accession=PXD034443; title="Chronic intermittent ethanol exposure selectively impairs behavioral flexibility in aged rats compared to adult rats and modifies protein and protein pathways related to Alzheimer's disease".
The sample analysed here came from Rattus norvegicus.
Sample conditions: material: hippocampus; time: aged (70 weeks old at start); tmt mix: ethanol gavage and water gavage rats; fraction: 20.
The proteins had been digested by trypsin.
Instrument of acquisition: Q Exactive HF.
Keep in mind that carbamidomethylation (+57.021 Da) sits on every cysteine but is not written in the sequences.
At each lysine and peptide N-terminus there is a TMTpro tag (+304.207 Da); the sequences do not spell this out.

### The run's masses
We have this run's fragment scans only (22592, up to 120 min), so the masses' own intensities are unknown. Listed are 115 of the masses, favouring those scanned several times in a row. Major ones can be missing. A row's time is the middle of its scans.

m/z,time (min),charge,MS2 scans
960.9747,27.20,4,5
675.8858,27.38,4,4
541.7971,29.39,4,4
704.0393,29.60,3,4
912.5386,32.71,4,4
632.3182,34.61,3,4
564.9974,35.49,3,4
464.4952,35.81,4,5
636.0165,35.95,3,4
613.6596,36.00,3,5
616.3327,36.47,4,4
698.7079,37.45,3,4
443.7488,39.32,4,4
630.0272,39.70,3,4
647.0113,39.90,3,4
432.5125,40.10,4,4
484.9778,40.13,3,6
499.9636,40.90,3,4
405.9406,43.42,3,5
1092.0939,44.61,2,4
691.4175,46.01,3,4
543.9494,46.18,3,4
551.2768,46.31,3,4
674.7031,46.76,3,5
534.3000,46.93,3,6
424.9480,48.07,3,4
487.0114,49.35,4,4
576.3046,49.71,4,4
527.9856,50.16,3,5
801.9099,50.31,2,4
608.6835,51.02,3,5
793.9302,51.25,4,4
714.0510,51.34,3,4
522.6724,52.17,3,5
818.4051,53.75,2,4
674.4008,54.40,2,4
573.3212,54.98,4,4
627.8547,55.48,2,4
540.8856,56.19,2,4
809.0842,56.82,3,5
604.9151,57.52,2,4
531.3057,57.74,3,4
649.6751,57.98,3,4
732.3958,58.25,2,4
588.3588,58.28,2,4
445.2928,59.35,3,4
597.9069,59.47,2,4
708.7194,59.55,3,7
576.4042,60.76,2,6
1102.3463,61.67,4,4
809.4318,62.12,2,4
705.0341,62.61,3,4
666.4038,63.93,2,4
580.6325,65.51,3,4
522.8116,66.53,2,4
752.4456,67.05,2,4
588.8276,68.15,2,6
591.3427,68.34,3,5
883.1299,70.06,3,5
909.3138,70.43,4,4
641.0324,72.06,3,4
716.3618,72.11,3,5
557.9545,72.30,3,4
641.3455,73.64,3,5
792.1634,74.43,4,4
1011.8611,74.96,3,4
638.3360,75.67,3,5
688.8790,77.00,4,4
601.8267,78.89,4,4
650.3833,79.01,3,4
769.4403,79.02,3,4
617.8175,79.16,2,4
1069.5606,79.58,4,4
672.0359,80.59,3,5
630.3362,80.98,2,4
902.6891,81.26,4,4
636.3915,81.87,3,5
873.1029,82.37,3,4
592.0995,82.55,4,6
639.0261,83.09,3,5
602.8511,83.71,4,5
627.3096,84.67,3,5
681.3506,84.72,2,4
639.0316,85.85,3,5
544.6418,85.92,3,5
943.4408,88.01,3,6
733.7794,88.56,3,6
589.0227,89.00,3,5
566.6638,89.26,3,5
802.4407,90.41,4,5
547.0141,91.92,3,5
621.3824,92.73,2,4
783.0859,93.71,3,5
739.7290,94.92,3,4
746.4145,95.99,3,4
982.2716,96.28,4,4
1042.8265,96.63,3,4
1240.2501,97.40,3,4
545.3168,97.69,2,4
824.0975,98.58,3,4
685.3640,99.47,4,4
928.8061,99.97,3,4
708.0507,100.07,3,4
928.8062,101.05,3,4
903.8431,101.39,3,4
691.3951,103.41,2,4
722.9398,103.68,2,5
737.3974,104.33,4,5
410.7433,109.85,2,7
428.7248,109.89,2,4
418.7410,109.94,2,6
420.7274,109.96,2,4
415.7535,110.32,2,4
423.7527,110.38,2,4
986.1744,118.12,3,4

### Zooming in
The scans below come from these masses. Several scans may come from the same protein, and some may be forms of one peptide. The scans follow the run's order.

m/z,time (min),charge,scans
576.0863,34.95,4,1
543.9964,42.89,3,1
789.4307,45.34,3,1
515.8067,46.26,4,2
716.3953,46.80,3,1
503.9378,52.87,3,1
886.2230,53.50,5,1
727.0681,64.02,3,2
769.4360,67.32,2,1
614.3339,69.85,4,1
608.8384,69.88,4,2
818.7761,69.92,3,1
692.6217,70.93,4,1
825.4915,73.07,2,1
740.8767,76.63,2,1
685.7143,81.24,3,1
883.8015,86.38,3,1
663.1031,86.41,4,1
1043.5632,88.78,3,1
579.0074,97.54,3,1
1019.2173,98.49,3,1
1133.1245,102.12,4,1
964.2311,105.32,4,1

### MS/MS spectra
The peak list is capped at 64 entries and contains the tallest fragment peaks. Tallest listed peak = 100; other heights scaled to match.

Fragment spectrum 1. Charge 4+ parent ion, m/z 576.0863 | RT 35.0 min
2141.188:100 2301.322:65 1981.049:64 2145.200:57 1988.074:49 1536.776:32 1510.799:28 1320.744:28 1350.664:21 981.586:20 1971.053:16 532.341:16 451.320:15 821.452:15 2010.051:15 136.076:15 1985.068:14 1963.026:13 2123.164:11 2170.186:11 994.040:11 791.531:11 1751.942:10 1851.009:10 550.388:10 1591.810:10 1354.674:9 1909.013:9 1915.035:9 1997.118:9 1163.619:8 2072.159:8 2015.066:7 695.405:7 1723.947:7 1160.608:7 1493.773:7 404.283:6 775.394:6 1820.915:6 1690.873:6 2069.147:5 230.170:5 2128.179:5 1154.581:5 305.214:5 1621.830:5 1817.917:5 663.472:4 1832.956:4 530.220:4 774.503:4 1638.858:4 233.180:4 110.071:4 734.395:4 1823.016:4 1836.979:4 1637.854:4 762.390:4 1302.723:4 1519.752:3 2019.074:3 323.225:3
Explained peaks: {"intact tag": 305.214, "y1": 451.320, "y2": 550.388, "y3": 663.472, "y4-NH3": 774.503, "y4": 791.531, "b3": 981.586, "y8-H2O": 1302.723, "y8": 1320.744, "b7-NH3": 1493.773, "b7": 1510.799, "b8-NH3": 1621.830, "b8": 1638.858, "a9": 1723.947, "b9": 1751.942, "a10": 1823.016, "b10": 1851.009, "prec": 2301.322}
Peptide: EKDEREDQLVK, very strong
From: CAP-Gly domain-containing linker protein 1 (Clip1, Q9JK25)

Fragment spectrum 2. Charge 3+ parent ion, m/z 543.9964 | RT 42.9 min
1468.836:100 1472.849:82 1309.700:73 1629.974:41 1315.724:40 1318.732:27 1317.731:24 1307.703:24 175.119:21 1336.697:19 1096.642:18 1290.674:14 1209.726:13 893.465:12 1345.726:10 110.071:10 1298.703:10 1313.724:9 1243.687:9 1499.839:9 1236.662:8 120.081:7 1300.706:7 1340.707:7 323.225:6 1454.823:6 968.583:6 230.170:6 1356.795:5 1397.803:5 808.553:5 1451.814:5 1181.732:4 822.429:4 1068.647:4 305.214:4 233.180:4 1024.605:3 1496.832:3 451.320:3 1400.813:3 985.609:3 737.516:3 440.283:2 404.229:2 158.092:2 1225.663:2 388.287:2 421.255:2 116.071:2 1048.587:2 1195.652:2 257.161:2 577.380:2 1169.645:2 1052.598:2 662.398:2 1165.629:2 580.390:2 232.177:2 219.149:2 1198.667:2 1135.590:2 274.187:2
Explained peaks: {"imm(F)": 120.081, "y1-NH3": 158.092, "y1": 175.119, "y2-NH3": 257.161, "y2": 274.187, "intact tag": 305.214, "y3-NH3": 404.229, "y3": 421.255, "y5": 662.398, "b1": 737.516, "b2": 808.553, "y6": 822.429, "y7": 893.465, "b3": 968.583, "a4": 1068.647, "b4": 1096.642, "a5": 1181.732, "b5": 1209.726, "b6": 1356.795, "prec": 1629.974}
Peptide: KACQIFVR, strong
From: Heterogeneous nuclear ribonucleoprotein M (Hnrnpm, Q62826)

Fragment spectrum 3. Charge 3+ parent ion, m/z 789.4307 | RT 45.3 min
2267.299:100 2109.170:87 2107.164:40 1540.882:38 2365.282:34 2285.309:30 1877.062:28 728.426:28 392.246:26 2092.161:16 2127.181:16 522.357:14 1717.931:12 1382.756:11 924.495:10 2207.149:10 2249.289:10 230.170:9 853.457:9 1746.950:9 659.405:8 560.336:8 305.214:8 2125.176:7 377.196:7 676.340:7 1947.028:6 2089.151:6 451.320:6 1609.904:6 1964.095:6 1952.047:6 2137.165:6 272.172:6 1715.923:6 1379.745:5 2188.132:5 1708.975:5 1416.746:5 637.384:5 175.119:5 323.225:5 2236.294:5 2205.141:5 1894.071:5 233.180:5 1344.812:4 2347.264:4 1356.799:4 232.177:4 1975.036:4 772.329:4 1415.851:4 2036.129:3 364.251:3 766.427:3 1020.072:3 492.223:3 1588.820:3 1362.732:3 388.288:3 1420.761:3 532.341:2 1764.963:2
Explained peaks: {"intact tag": 305.214, "a1": 364.251, "b1": 392.246, "y1": 451.320, "y2": 522.357, "a3": 532.341, "b3": 560.336, "y3": 637.384, "b4": 659.405, "b5-H3PO4": 728.426, "y4": 766.427, "y5": 853.457, "y6": 924.495, "b8-H3PO4": 1344.812, "y7": 1356.799, "b9-H3PO4": 1415.851, "y9": 1540.882, "y10-H3PO4": 1609.904, "y11-H3PO4": 1708.975, "b12-H3PO4": 1746.950, "y13-H3PO4": 1877.062, "y13": 1975.036}
Peptide: SPAVS(ph)PSKASEDAK, very strong
From: Beta-adducin (Add2, Q05764)

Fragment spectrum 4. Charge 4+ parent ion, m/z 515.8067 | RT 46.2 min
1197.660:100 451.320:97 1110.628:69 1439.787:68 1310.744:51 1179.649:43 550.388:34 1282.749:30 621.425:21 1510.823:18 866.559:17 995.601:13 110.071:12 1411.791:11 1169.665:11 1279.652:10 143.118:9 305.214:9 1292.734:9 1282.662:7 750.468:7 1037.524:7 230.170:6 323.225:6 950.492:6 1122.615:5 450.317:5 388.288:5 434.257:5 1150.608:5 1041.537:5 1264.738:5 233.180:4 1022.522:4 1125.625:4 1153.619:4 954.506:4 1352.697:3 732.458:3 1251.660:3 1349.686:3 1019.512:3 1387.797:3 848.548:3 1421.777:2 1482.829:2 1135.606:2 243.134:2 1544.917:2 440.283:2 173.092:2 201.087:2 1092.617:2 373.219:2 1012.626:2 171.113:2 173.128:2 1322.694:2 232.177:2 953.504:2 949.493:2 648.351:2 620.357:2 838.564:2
Explained peaks: {"internal AV-CO": 143.118, "internal AV": 171.113, "internal EA-CO": 173.092, "internal EA": 201.087, "internal LE": 243.134, "intact tag": 305.214, "b1": 434.257, "y1": 451.320, "y2": 550.388, "y3": 621.425, "y4-H2O": 732.458, "y4": 750.468, "a2": 838.564, "b2-H2O": 848.548, "b2": 866.559, "b3": 995.601, "b4-H2O": 1092.617, "b4": 1110.628, "a5": 1169.665, "b5-H2O": 1179.649, "b5": 1197.660, "a6": 1282.749, "b6-H2O": 1292.734, "b6": 1310.744, "a7": 1411.791, "b7-H2O": 1421.777, "b7": 1439.787, "a8": 1482.829, "b8": 1510.823}
Peptide: EKEDSLEAVK, very strong
From: CAP-Gly domain-containing linker protein 1 (Clip1, Q9JK25)

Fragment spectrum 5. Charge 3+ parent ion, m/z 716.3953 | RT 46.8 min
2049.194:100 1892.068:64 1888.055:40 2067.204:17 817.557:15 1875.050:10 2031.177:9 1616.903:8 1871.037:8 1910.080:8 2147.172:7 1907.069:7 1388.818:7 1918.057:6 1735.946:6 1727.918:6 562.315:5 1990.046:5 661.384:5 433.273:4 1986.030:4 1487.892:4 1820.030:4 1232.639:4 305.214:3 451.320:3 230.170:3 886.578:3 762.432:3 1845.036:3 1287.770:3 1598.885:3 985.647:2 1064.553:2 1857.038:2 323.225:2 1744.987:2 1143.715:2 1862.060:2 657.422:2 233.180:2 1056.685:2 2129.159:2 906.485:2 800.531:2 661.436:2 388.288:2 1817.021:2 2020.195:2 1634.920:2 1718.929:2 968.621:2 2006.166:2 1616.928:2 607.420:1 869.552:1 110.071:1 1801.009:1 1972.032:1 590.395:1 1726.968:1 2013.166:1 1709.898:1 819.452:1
Explained peaks: {"intact tag": 305.214, "b1": 433.273, "y1": 451.320, "b2": 562.315, "y2-NH3": 590.395, "y2": 607.420, "b3": 661.384, "b4": 762.432, "y4-NH3": 800.531, "y4": 817.557, "b5": 819.452, "y5-H3PO4": 886.578, "b6": 906.485, "y6-H3PO4": 985.647, "y7-H3PO4": 1056.685, "b8": 1064.553, "y8-H3PO4": 1143.715, "b10-H3PO4": 1232.639, "y10-H3PO4": 1287.770, "y11-H3PO4": 1388.818, "y12-H3PO4": 1487.892, "b13-H3PO4": 1598.885, "y13-H3PO4": 1616.928, "prec": 2147.172}
Peptide: QEVTGSSAVS(ph)PIRK, very strong
From: Connector enhancer of kinase suppressor of ras 2 (Cnksr2, Q9Z1T4)

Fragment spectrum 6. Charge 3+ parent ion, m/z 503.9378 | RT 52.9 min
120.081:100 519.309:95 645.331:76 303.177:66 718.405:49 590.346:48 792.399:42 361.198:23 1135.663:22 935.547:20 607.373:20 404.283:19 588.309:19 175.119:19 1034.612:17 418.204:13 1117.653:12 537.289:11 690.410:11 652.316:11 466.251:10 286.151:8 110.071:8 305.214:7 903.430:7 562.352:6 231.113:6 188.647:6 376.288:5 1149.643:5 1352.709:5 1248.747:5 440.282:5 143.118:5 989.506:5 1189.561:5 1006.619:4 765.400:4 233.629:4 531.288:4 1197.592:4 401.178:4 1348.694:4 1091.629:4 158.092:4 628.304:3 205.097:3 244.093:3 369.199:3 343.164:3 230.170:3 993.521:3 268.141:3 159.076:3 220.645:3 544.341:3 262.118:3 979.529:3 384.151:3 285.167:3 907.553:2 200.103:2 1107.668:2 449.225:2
Explained peaks: {"imm(F)": 120.081, "y1-NH3": 158.092, "y1": 175.119, "internal AQ": 200.103, "internal FG": 205.097, "internal DQ": 244.093, "internal FGG": 262.118, "y2-H2O": 285.167, "y2-NH3": 286.151, "y2": 303.177, "intact tag": 305.214, "a1": 376.288, "y3-NH3": 401.178, "b1": 404.283, "y3": 418.204, "b2": 519.309, "y4": 531.288, "a3": 562.352, "y5": 588.309, "b3": 590.346, "y6-NH3": 628.304, "y6": 645.331, "a4": 690.410, "b4": 718.405, "y7": 792.399, "y8-NH3": 903.430}
Peptide: VDAQFGGIDQR, very strong
From: Tyrosine--tRNA ligase, cytoplasmic (Yars1, Q4KM49)

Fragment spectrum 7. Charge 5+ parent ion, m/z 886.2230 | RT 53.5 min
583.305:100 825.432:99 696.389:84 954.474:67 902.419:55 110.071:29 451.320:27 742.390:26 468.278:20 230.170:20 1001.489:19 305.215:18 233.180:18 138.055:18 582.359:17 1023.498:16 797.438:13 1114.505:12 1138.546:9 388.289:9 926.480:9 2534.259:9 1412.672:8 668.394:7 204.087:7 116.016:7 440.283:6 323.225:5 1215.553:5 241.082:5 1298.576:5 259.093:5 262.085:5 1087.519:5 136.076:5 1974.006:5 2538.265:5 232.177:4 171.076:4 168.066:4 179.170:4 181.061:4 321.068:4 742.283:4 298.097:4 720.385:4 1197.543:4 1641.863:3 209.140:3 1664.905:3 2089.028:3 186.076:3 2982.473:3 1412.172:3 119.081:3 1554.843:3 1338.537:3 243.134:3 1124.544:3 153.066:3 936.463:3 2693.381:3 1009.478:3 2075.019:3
Explained peaks: {"imm(H)": 110.071, "imm(Y)": 136.076, "internal EE-H2O": 241.082, "internal LE": 243.134, "internal EE": 259.093, "internal CT": 262.085, "internal CH": 298.097, "intact tag": 305.215, "internal CC": 321.068, "a1": 440.283, "y1": 451.320, "b1": 468.278, "y2": 582.359, "b2": 583.305, "a3": 668.394, "b3": 696.389, "internal DGKD": 720.385, "y3": 742.390, "a4": 797.438, "b4": 825.432, "y4": 902.419, "a5": 926.480, "b5": 954.474, "y5": 1001.489, "b6": 1114.505, "y6": 1138.546, "b7-H2O": 1197.543, "b7": 1215.553, "y7": 1298.576}
Peptide: YDLEECTCASSDGKDDKELCHVCCMK, very strong
From: Disintegrin and metalloproteinase domain-containing protein 10 (Adam10, Q10743)

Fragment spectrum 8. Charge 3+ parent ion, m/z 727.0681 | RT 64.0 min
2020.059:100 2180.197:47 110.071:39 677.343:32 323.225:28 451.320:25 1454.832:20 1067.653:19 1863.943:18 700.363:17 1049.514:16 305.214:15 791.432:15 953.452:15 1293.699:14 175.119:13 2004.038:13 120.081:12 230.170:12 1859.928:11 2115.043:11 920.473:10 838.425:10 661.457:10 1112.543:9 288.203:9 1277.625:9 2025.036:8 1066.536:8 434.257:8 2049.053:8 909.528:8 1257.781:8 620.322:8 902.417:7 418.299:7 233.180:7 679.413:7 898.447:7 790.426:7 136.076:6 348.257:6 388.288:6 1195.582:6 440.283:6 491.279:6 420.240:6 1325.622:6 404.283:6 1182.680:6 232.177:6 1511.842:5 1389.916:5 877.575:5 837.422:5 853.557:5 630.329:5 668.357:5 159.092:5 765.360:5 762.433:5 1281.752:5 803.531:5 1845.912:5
Explained peaks: {"imm(F)": 120.081, "imm(Y)": 136.076, "intact tag": 305.214, "b1": 434.257, "y1": 451.320, "b3": 668.357, "y4": 853.557, "b5": 898.447, "y6": 1067.653, "b7": 1112.543, "y7": 1182.680, "y8": 1281.752, "y10": 1511.842}
Peptide: EYATEVDVDFVRK, strong
From: AP-2 complex subunit beta (Ap2b1, P62944) (or a close relative)

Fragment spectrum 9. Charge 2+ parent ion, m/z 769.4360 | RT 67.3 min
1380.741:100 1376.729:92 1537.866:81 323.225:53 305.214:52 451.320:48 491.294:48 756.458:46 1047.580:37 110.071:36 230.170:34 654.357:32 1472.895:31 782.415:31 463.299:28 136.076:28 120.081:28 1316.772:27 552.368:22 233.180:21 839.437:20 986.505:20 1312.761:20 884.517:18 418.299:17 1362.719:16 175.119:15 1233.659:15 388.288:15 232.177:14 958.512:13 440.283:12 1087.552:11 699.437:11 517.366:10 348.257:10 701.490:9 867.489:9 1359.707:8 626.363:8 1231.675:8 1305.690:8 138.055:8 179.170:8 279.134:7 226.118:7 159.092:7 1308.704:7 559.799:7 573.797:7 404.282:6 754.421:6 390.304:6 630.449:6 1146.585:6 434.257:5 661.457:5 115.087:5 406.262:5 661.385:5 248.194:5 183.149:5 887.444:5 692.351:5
Explained peaks: {"imm(F)": 120.081, "imm(Y)": 136.076, "imm(W)": 159.092, "intact tag": 305.214, "y1": 451.320, "a1": 463.299, "b1": 491.294, "y2": 552.368, "a2": 626.363, "b2": 654.357, "y3": 699.437, "a3": 754.421, "y4": 756.458, "b3": 782.415, "b4": 839.437, "y5-NH3": 867.489, "y5": 884.517, "a5": 958.512, "b5": 986.505, "y6": 1047.580, "b6": 1087.552, "prec": 1537.866}
Peptide: WYQGFTK, very strong
From: Mitochondrial ribosomal protein S30 (Mrps30, A0A8I6AUY4)

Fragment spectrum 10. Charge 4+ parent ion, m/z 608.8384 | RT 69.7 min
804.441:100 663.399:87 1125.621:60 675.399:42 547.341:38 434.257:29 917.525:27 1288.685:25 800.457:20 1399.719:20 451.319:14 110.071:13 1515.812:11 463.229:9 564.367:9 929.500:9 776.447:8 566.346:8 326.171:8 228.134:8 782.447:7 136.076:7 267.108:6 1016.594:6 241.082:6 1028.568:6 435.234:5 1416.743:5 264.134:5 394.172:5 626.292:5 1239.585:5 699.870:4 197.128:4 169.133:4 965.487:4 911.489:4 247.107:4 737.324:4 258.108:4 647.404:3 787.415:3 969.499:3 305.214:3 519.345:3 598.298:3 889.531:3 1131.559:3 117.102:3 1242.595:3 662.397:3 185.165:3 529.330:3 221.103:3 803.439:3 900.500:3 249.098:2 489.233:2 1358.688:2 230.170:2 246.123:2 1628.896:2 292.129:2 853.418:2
Explained peaks: {"imm(H)": 110.071, "imm(Y)": 136.076, "internal PV-CO": 169.133, "internal PV": 197.128, "internal VQ": 228.134, "internal EH-H2O": 249.098, "internal QE": 258.108, "internal QY-CO": 264.134, "internal EH": 267.108, "internal QY": 292.129, "intact tag": 305.214, "internal PVE": 326.171, "b1": 434.257, "y1": 451.319, "internal PVEH": 463.229, "internal YPVE": 489.233, "a2": 519.345, "b2-H2O": 529.330, "b2": 547.341, "y2": 566.346, "a3": 647.404, "y3": 663.399, "b3": 675.399, "y9-H2O++": 699.870, "a4": 776.447, "y4-H2O": 782.447, "b4-NH3": 787.415, "y4": 800.457, "b4": 804.441, "a5": 889.531, "b5-NH3": 900.500, "y5-H2O": 911.489, "b5": 917.525, "y5": 929.500, "b6": 1016.594, "y6": 1028.568, "y7": 1125.621, "y8": 1288.685, "y9-NH3": 1399.719, "y9": 1416.743, "y10": 1515.812, "y11": 1628.896}
Peptide: ELQELVQYPVEHPDK, very strong
From: Transitional endoplasmic reticulum ATPase (Vcp, P46462)

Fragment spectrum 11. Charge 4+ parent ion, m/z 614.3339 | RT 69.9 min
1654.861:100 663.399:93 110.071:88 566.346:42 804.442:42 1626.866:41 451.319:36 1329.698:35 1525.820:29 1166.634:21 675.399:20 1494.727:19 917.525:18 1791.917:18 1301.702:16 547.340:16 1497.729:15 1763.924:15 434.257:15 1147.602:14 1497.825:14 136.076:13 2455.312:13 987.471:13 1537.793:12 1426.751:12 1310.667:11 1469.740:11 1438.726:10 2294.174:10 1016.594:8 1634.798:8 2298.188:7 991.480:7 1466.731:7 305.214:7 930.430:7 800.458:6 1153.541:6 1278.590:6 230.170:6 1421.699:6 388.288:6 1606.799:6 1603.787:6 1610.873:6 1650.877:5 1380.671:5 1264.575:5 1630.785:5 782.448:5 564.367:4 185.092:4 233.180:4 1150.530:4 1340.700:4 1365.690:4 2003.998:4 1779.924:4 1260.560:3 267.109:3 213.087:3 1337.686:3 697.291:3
Explained peaks: -
Peptide: no reliable match

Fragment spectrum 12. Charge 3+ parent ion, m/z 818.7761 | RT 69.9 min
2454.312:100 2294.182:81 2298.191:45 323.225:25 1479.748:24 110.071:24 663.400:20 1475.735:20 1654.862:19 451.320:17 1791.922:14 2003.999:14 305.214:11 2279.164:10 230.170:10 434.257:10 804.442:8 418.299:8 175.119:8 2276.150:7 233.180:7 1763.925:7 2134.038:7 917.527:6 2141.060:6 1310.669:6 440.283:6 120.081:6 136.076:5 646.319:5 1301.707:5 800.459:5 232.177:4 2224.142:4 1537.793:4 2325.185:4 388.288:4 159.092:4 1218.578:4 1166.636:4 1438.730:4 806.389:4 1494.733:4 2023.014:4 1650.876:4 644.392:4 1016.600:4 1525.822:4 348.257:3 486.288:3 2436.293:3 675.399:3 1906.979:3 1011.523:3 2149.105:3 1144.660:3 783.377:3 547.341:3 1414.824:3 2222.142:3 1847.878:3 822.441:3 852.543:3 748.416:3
Against scan 10, this peptide measures about 21.98 Da heavier. The peaks in common include scan 10's b2, b3, b4, b5, b6, y1, y3 and y4. Moved by the same mass: scan 10's y8 to 1310.669, y9 to 1438.730, y10 to 1537.793, y11 to 1650.876.
Explained peaks: {"imm(H)": 110.071, "imm(Y)": 136.076, "intact tag": 305.214, "b1": 434.257, "y1": 451.320, "b2": 547.341, "y3": 663.400, "b3": 675.399, "y4": 800.459, "b4": 804.442, "b5": 917.527, "b6": 1016.600, "b7": 1144.660, "y8": 1310.669, "y9": 1438.730, "y10": 1537.793, "y11": 1650.876, "b11": 1654.862, "a12": 1763.925, "b12": 1791.922, "b14": 2003.999, "prec": 2454.312}
Peptide: ELQELVQYPVEHPDK with a sodium ion in place of a proton (+21.982 Da); the site is not settled, strong
From: Transitional endoplasmic reticulum ATPase (Vcp, P46462)

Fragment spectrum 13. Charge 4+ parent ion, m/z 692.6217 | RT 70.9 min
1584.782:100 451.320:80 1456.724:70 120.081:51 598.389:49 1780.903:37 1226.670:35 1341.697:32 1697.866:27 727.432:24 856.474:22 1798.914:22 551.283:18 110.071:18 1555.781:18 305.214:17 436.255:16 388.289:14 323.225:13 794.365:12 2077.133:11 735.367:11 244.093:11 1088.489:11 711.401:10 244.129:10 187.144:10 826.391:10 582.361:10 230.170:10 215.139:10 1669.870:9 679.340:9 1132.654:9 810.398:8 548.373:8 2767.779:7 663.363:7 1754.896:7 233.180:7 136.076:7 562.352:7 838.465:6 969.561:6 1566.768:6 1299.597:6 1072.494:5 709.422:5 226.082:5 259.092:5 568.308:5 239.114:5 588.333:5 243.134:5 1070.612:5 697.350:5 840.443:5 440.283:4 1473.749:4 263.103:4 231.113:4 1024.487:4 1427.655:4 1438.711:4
Explained peaks: {"imm(F)": 120.081, "internal IT-CO": 187.144, "internal IT": 215.139, "internal LE": 243.134, "internal DQ": 244.093, "internal EE": 259.092, "intact tag": 305.214, "b1": 436.255, "y1": 451.320, "b2": 551.283, "y2": 598.389, "internal DKD": 663.363, "b3": 679.340, "y3-H2O": 709.422, "y3": 727.432, "b4": 794.365, "y4-H2O": 838.465, "y4": 856.474, "y5": 969.561, "y6": 1070.612, "b5": 1226.670, "b6": 1341.697, "b7-H2O": 1438.711, "b7": 1456.724, "b8-H2O": 1566.768, "b8": 1584.782, "a9": 1669.870, "b9": 1697.866, "b10-H2O": 1780.903, "b10": 1798.914}
Peptide: MDQDKDDQITLEEFK, very strong
From: Hippocalcin-like protein 4 (Hpcal4, P35332)

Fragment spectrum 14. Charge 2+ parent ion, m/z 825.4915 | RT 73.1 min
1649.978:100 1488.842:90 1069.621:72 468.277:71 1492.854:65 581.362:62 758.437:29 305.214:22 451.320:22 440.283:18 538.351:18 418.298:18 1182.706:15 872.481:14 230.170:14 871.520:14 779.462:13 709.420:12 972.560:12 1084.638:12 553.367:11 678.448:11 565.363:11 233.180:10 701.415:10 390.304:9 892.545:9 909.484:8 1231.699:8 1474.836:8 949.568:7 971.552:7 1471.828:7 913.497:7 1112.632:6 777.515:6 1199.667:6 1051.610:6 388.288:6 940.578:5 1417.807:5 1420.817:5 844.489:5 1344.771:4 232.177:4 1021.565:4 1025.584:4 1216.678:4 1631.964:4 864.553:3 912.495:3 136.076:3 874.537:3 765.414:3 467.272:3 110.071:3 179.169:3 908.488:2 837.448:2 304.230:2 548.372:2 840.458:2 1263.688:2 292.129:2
Explained peaks: {"imm(Y)": 136.076, "intact tag": 305.214, "a1": 440.283, "y1": 451.320, "b1": 468.277, "y2": 538.351, "a2": 553.367, "b2": 581.362, "y3": 701.415, "y4": 758.437, "b4": 779.462, "a5": 864.553, "y5": 871.520, "b5-H2O": 874.537, "b5": 892.545, "b6": 949.568, "y6": 972.560, "y7-H2O": 1051.610, "y7": 1069.621, "a7": 1084.638, "b7": 1112.632, "y8": 1182.706, "b8": 1199.667, "prec": 1649.978}
Peptide: YLPTLGYSK, very strong
From: Tyrosine--tRNA ligase, cytoplasmic (Yars1, Q4KM49)

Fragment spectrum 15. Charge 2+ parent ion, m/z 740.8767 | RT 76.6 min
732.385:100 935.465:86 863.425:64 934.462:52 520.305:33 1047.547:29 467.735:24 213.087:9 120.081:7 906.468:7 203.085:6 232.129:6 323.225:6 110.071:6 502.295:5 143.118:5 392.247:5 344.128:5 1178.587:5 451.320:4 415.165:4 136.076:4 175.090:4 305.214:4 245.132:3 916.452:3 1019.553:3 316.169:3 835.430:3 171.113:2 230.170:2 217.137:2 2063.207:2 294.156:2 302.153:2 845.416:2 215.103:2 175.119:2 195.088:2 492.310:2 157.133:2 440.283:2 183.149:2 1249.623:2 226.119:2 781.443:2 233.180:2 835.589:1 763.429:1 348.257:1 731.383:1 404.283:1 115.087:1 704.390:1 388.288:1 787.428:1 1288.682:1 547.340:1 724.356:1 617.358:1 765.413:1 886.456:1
Explained peaks: {"internal AV-CO": 143.118, "internal AV": 171.113, "internal MA-CO": 175.090, "internal MA": 203.085, "internal PD": 213.087, "y2-NH3": 215.103, "internal IM-CO": 217.137, "internal QP": 226.119, "y2": 232.129, "internal IM": 245.132, "internal MAV": 302.153, "intact tag": 305.214, "internal MAI": 316.169, "internal PDM": 344.128, "b1": 392.247, "internal PDMA": 415.165, "a2": 492.310, "b2-H2O": 502.295, "b2": 520.305, "b3": 617.358, "a4": 704.390, "b4": 732.385, "a5": 835.430, "b5-H2O": 845.416, "b5": 863.425, "a6": 906.468, "b6-H2O": 916.452, "b6": 934.462, "a7": 1019.553, "b7": 1047.547, "b8": 1178.587, "b9": 1249.623}
Peptide: SQPDMAIMAVN, very strong
From: AP-2 complex subunit beta (Ap2b1, P62944) (or a close relative)

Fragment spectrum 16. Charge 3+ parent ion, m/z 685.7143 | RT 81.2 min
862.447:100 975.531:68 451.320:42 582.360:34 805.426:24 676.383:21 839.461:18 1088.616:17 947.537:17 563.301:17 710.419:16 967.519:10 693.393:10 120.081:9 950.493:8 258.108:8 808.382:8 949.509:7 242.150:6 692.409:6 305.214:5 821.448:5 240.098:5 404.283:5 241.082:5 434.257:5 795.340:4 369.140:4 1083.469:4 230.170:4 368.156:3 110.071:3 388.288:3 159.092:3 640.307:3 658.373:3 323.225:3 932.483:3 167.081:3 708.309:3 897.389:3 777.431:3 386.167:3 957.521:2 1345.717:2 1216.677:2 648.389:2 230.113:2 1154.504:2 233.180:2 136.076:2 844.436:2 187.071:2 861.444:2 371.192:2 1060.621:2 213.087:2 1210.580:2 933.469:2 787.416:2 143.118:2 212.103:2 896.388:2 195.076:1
Explained peaks: {"internal EG": 187.071, "internal QE-CO": 230.113, "internal QE-H2O": 240.098, "internal IQ": 242.150, "internal QE": 258.108, "intact tag": 305.214, "internal QEQ-H2O": 368.156, "internal IQE": 371.192, "internal QEQ": 386.167, "b1": 434.257, "y1": 451.320, "b2": 563.301, "y2": 582.360, "a3": 648.389, "b3-H2O": 658.373, "b3": 676.383, "y3-H2O": 692.409, "y3-NH3": 693.393, "y3": 710.419, "a4": 777.431, "b4-H2O": 787.416, "b4": 805.426, "y4-H2O": 821.448, "y4": 839.461, "b5-H2O": 844.436, "b5": 862.447, "a6": 947.537, "y5-H2O": 949.509, "y5-NH3": 950.493, "b6-H2O": 957.521, "y5": 967.519, "b6": 975.531, "a7": 1060.621, "b7": 1088.616, "b8": 1216.677, "b9": 1345.717}
Peptide: EELEGLIQEQMK, very strong
From: Beta-adducin (Add2, Q05764)

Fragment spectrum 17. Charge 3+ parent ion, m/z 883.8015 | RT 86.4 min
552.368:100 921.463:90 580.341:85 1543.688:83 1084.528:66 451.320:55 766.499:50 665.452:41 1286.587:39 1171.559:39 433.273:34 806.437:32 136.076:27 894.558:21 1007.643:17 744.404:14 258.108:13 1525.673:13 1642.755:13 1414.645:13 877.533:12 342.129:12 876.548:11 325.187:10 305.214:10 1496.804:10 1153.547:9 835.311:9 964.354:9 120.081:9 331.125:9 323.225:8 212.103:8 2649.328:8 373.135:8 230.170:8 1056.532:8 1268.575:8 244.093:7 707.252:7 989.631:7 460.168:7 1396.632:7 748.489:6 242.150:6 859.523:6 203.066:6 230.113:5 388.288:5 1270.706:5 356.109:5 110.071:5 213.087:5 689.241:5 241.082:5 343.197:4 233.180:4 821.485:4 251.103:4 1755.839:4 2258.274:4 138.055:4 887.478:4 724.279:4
Explained peaks: {"imm(F)": 120.081, "imm(Y)": 136.076, "internal SD": 203.066, "internal QT-H2O": 212.103, "internal QT": 230.113, "internal LQ": 242.150, "internal DQ": 244.093, "internal YS": 251.103, "internal QE": 258.108, "intact tag": 305.214, "internal LQT-H2O": 325.187, "internal SDQ": 331.125, "internal PED": 342.129, "internal LQT": 343.197, "internal DQE": 373.135, "b1": 433.273, "y1": 451.320, "internal SDQE": 460.168, "y2": 552.368, "b2": 580.341, "y3": 665.452, "internal PEDYSD": 707.252, "y4-H2O": 748.489, "y4": 766.499, "b4": 806.437, "y5-H2O": 876.548, "y5-NH3": 877.533, "y5": 894.558, "b5": 921.463, "y6-H2O": 989.631, "y6": 1007.643, "a6": 1056.532, "b6": 1084.528, "b7-H2O": 1153.547, "b7": 1171.559, "b8-H2O": 1268.575, "b8": 1286.587, "b9-H2O": 1396.632, "b9": 1414.645, "b10-H2O": 1525.673, "b10": 1543.688, "b11": 1642.755, "b12": 1755.839}
Peptide: QFPEDYSDQEVLQTLTK, very strong
From: DENN domain containing 1A (Dennd1a, A0ABK0LPF5)

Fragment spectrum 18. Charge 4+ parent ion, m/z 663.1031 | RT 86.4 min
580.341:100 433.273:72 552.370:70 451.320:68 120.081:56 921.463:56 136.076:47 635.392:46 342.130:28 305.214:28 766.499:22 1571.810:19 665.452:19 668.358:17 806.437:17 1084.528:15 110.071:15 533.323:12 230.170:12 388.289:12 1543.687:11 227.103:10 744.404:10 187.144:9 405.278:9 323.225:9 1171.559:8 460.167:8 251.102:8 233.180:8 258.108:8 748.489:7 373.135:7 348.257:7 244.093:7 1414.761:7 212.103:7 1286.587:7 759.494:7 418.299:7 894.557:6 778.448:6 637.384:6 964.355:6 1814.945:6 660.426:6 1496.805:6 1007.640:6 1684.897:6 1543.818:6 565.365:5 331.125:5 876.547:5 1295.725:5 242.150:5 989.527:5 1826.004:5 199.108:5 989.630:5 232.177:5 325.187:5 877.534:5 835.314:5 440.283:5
The same neutral mass as scan 17, at another charge and at about the same time. Recurring here: scan 17's b8, b10, y1, y2, y3, y4, y5 and y6.
Explained peaks: {"imm(F)": 120.081, "imm(Y)": 136.076, "internal PE-CO": 199.108, "internal PE": 227.103, "internal LQ": 242.150, "internal DQ": 244.093, "internal YS": 251.102, "internal QE": 258.108, "intact tag": 305.214, "internal SDQ": 331.125, "internal PED": 342.130, "internal DQE": 373.135, "a1": 405.278, "b1": 433.273, "y1": 451.320, "internal SDQE": 460.167, "y2": 552.370, "b2": 580.341, "y3": 665.452, "y4-H2O": 748.489, "y4": 766.499, "b4": 806.437, "y5-H2O": 876.547, "y5-NH3": 877.534, "y5": 894.557, "b5": 921.463, "y6-H2O": 989.630, "y6": 1007.640, "b6": 1084.528, "b7": 1171.559, "b8": 1286.587, "b10": 1543.687}
Peptide: QFPEDYSDQEVLQTLTK, very strong
From: DENN domain containing 1A (Dennd1a, A0ABK0LPF5)

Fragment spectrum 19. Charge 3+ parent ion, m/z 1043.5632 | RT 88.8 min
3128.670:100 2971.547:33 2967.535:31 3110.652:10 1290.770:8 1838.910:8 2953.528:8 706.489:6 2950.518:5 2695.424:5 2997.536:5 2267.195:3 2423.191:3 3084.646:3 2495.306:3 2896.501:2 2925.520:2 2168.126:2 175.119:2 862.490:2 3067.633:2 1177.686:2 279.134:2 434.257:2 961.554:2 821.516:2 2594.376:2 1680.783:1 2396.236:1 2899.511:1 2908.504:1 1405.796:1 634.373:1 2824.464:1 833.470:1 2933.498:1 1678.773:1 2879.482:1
Explained peaks: -
Peptide: unknown

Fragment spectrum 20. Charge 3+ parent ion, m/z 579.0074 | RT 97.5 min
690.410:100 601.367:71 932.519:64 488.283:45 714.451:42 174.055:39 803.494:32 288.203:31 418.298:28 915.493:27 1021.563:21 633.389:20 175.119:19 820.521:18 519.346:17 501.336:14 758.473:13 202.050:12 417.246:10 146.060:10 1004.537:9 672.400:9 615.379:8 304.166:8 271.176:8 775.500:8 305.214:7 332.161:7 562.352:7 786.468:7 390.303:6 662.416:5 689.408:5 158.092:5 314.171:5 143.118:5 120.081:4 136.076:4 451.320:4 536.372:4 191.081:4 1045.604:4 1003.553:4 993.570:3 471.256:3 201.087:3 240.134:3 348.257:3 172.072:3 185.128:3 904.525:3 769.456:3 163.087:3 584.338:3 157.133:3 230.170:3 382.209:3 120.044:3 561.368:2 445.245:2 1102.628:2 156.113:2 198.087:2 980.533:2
Explained peaks: {"internal LA-CO": 157.133, "y1-NH3": 158.092, "internal NG": 172.072, "y1": 175.119, "internal LA": 185.128, "internal AE": 201.087, "y2-NH3": 271.176, "y2": 288.203, "internal IW(diox)-CO": 304.166, "intact tag": 305.214, "internal LAE": 314.171, "internal IW(diox)": 332.161, "a1": 390.303, "y3": 417.246, "b1": 418.298, "internal IW(diox)I": 445.245, "y4-NH3": 471.256, "y4": 488.283, "b2-H2O": 501.336, "b2": 519.346, "y5-NH3": 584.338, "y5": 601.367, "b3-H2O": 615.379, "b3": 633.389, "a4": 662.416, "b4-H2O": 672.400, "b4": 690.410, "y6": 714.451, "a5": 775.500, "b5-NH3": 786.468, "b5": 803.494, "y7-NH3": 915.493, "y7": 932.519, "a6": 993.570, "b6-H2O": 1003.553, "b6-NH3": 1004.537, "b6": 1021.563, "y8": 1045.604, "y9": 1102.628}
Peptide: LTNGIW(diox)ILAELR, strong
From: AP-2 complex subunit beta (Ap2b1, P62944)

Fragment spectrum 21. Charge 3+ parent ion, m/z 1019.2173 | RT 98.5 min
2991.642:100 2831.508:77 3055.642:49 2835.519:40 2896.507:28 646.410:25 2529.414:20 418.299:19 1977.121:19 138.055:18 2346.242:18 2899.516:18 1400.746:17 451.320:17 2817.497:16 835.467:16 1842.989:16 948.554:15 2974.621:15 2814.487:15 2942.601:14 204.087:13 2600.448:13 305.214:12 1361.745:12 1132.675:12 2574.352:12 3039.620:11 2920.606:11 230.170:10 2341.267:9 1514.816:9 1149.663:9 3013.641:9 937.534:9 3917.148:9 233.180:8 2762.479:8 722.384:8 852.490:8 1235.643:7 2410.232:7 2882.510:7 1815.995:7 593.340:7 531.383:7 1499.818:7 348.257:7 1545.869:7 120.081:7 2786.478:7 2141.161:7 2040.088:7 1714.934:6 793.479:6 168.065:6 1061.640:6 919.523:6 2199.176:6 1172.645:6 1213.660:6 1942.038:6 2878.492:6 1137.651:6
Explained peaks: -
Peptide: not identified

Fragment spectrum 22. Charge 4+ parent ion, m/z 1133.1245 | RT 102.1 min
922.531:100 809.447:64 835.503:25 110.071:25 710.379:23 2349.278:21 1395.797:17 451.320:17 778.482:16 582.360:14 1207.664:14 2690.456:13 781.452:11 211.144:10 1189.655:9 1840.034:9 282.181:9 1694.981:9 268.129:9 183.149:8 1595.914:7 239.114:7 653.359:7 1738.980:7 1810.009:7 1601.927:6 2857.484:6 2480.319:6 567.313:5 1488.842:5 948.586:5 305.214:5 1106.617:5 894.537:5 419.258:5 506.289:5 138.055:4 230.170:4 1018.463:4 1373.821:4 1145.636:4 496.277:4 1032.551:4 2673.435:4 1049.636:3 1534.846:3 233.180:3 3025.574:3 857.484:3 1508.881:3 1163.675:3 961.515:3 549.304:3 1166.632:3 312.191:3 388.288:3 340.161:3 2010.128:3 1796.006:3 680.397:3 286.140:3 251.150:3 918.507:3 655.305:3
Explained peaks: -
Peptide: no peptide assigned

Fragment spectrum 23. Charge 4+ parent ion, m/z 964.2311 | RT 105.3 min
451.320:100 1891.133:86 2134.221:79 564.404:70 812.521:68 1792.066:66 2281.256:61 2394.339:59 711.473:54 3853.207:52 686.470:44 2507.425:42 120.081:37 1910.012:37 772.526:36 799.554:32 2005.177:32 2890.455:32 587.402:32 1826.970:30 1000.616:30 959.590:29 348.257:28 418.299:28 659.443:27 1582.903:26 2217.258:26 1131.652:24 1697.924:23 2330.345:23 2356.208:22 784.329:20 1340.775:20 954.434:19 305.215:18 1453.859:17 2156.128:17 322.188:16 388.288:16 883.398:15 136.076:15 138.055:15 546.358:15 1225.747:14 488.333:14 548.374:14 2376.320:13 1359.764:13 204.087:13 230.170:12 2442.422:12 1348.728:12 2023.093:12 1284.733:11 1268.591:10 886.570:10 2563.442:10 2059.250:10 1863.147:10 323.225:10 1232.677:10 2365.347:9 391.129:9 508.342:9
Explained peaks: {"imm(F)": 120.081, "intact tag": 305.215, "y2": 322.188, "y6": 784.329, "y7": 883.398, "y8": 954.434, "b5": 1225.747, "y11": 1268.591, "b6": 1340.775, "b7": 1453.859, "b8": 1582.903, "b9": 1697.924, "b10": 1826.970, "b11-H2O": 1910.012, "b12-H2O": 2023.093, "b13": 2156.128, "b15": 2356.208}
Peptide: KM(ox)DLIDLEDETIDAEVMNSLAVTMDDFR, strong
From: Transitional endoplasmic reticulum ATPase (Vcp, P46462)

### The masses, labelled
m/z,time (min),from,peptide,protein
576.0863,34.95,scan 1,EKDEREDQLVK,Clip1
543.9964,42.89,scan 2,KACQIFVR,Hnrnpm
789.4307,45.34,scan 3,SPAVS(ph)PSKASEDAK,Add2
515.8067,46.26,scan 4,EKEDSLEAVK,Clip1
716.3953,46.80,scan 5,QEVTGSSAVS(ph)PIRK,Cnksr2
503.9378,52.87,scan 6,VDAQFGGIDQR,Yars1
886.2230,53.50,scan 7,YDLEECTCASSDGKDDKELCHVCCMK,Adam10
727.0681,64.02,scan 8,EYATEVDVDFVRK,Ap2b1 (or a close relative)
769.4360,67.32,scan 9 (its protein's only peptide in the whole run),WYQGFTK,Mrps30 (rests on one peptide)
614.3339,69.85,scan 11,unassigned,-
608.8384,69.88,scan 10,ELQELVQYPVEHPDK,Vcp
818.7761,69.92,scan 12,"ELQELVQYPVEHPDK plus a sodium ion in place of a proton (+21.982 Da), site not determined",Vcp
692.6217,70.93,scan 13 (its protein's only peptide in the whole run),MDQDKDDQITLEEFK,Hpcal4 (rests on one peptide)
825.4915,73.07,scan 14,YLPTLGYSK,Yars1
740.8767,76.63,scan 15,SQPDMAIMAVN,Ap2b1 (or a close relative)
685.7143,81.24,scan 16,EELEGLIQEQMK,Add2
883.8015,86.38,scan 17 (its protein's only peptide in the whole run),QFPEDYSDQEVLQTLTK,Dennd1a (rests on one peptide)
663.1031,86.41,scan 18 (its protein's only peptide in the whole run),QFPEDYSDQEVLQTLTK,Dennd1a (rests on one peptide)
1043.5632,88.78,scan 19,unassigned,-
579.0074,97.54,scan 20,LTNGIW(diox)ILAELR,Ap2b1
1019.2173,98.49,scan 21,unassigned,-
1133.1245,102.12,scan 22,unassigned,-
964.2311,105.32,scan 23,KM(ox)DLIDLEDETIDAEVMNSLAVTMDDFR,Vcp

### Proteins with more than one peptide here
- Scans 1 and 4: 2 peptides of CAP-Gly domain-containing linker protein 1 (Clip1, Q9JK25). These scans cover residues 693-702 and 784-794 of its 1320 residues.
- Scans 3 and 16: 2 peptides of Beta-adducin (Add2, Q05764). These scans cover residues 65-76 and 614-627 of its 725 residues.
- Scans 6 and 14: 2 peptides of Tyrosine--tRNA ligase, cytoplasmic (Yars1, Q4KM49). These scans cover residues 179-189 and 198-206 of its 528 residues.
- Scans 8, 15 and 20: 3 peptides of AP-2 complex subunit beta (Ap2b1, P62944). These scans cover residues 79-89, 360-372 and 893-904 of its 937 residues. 2 of the peptides could also come from a close relative.
- Scans 10, 12 and 23: 2 peptides of Transitional endoplasmic reticulum ATPase (Vcp, P46462). These scans cover residues 426-453 and 488-502 of its 806 residues.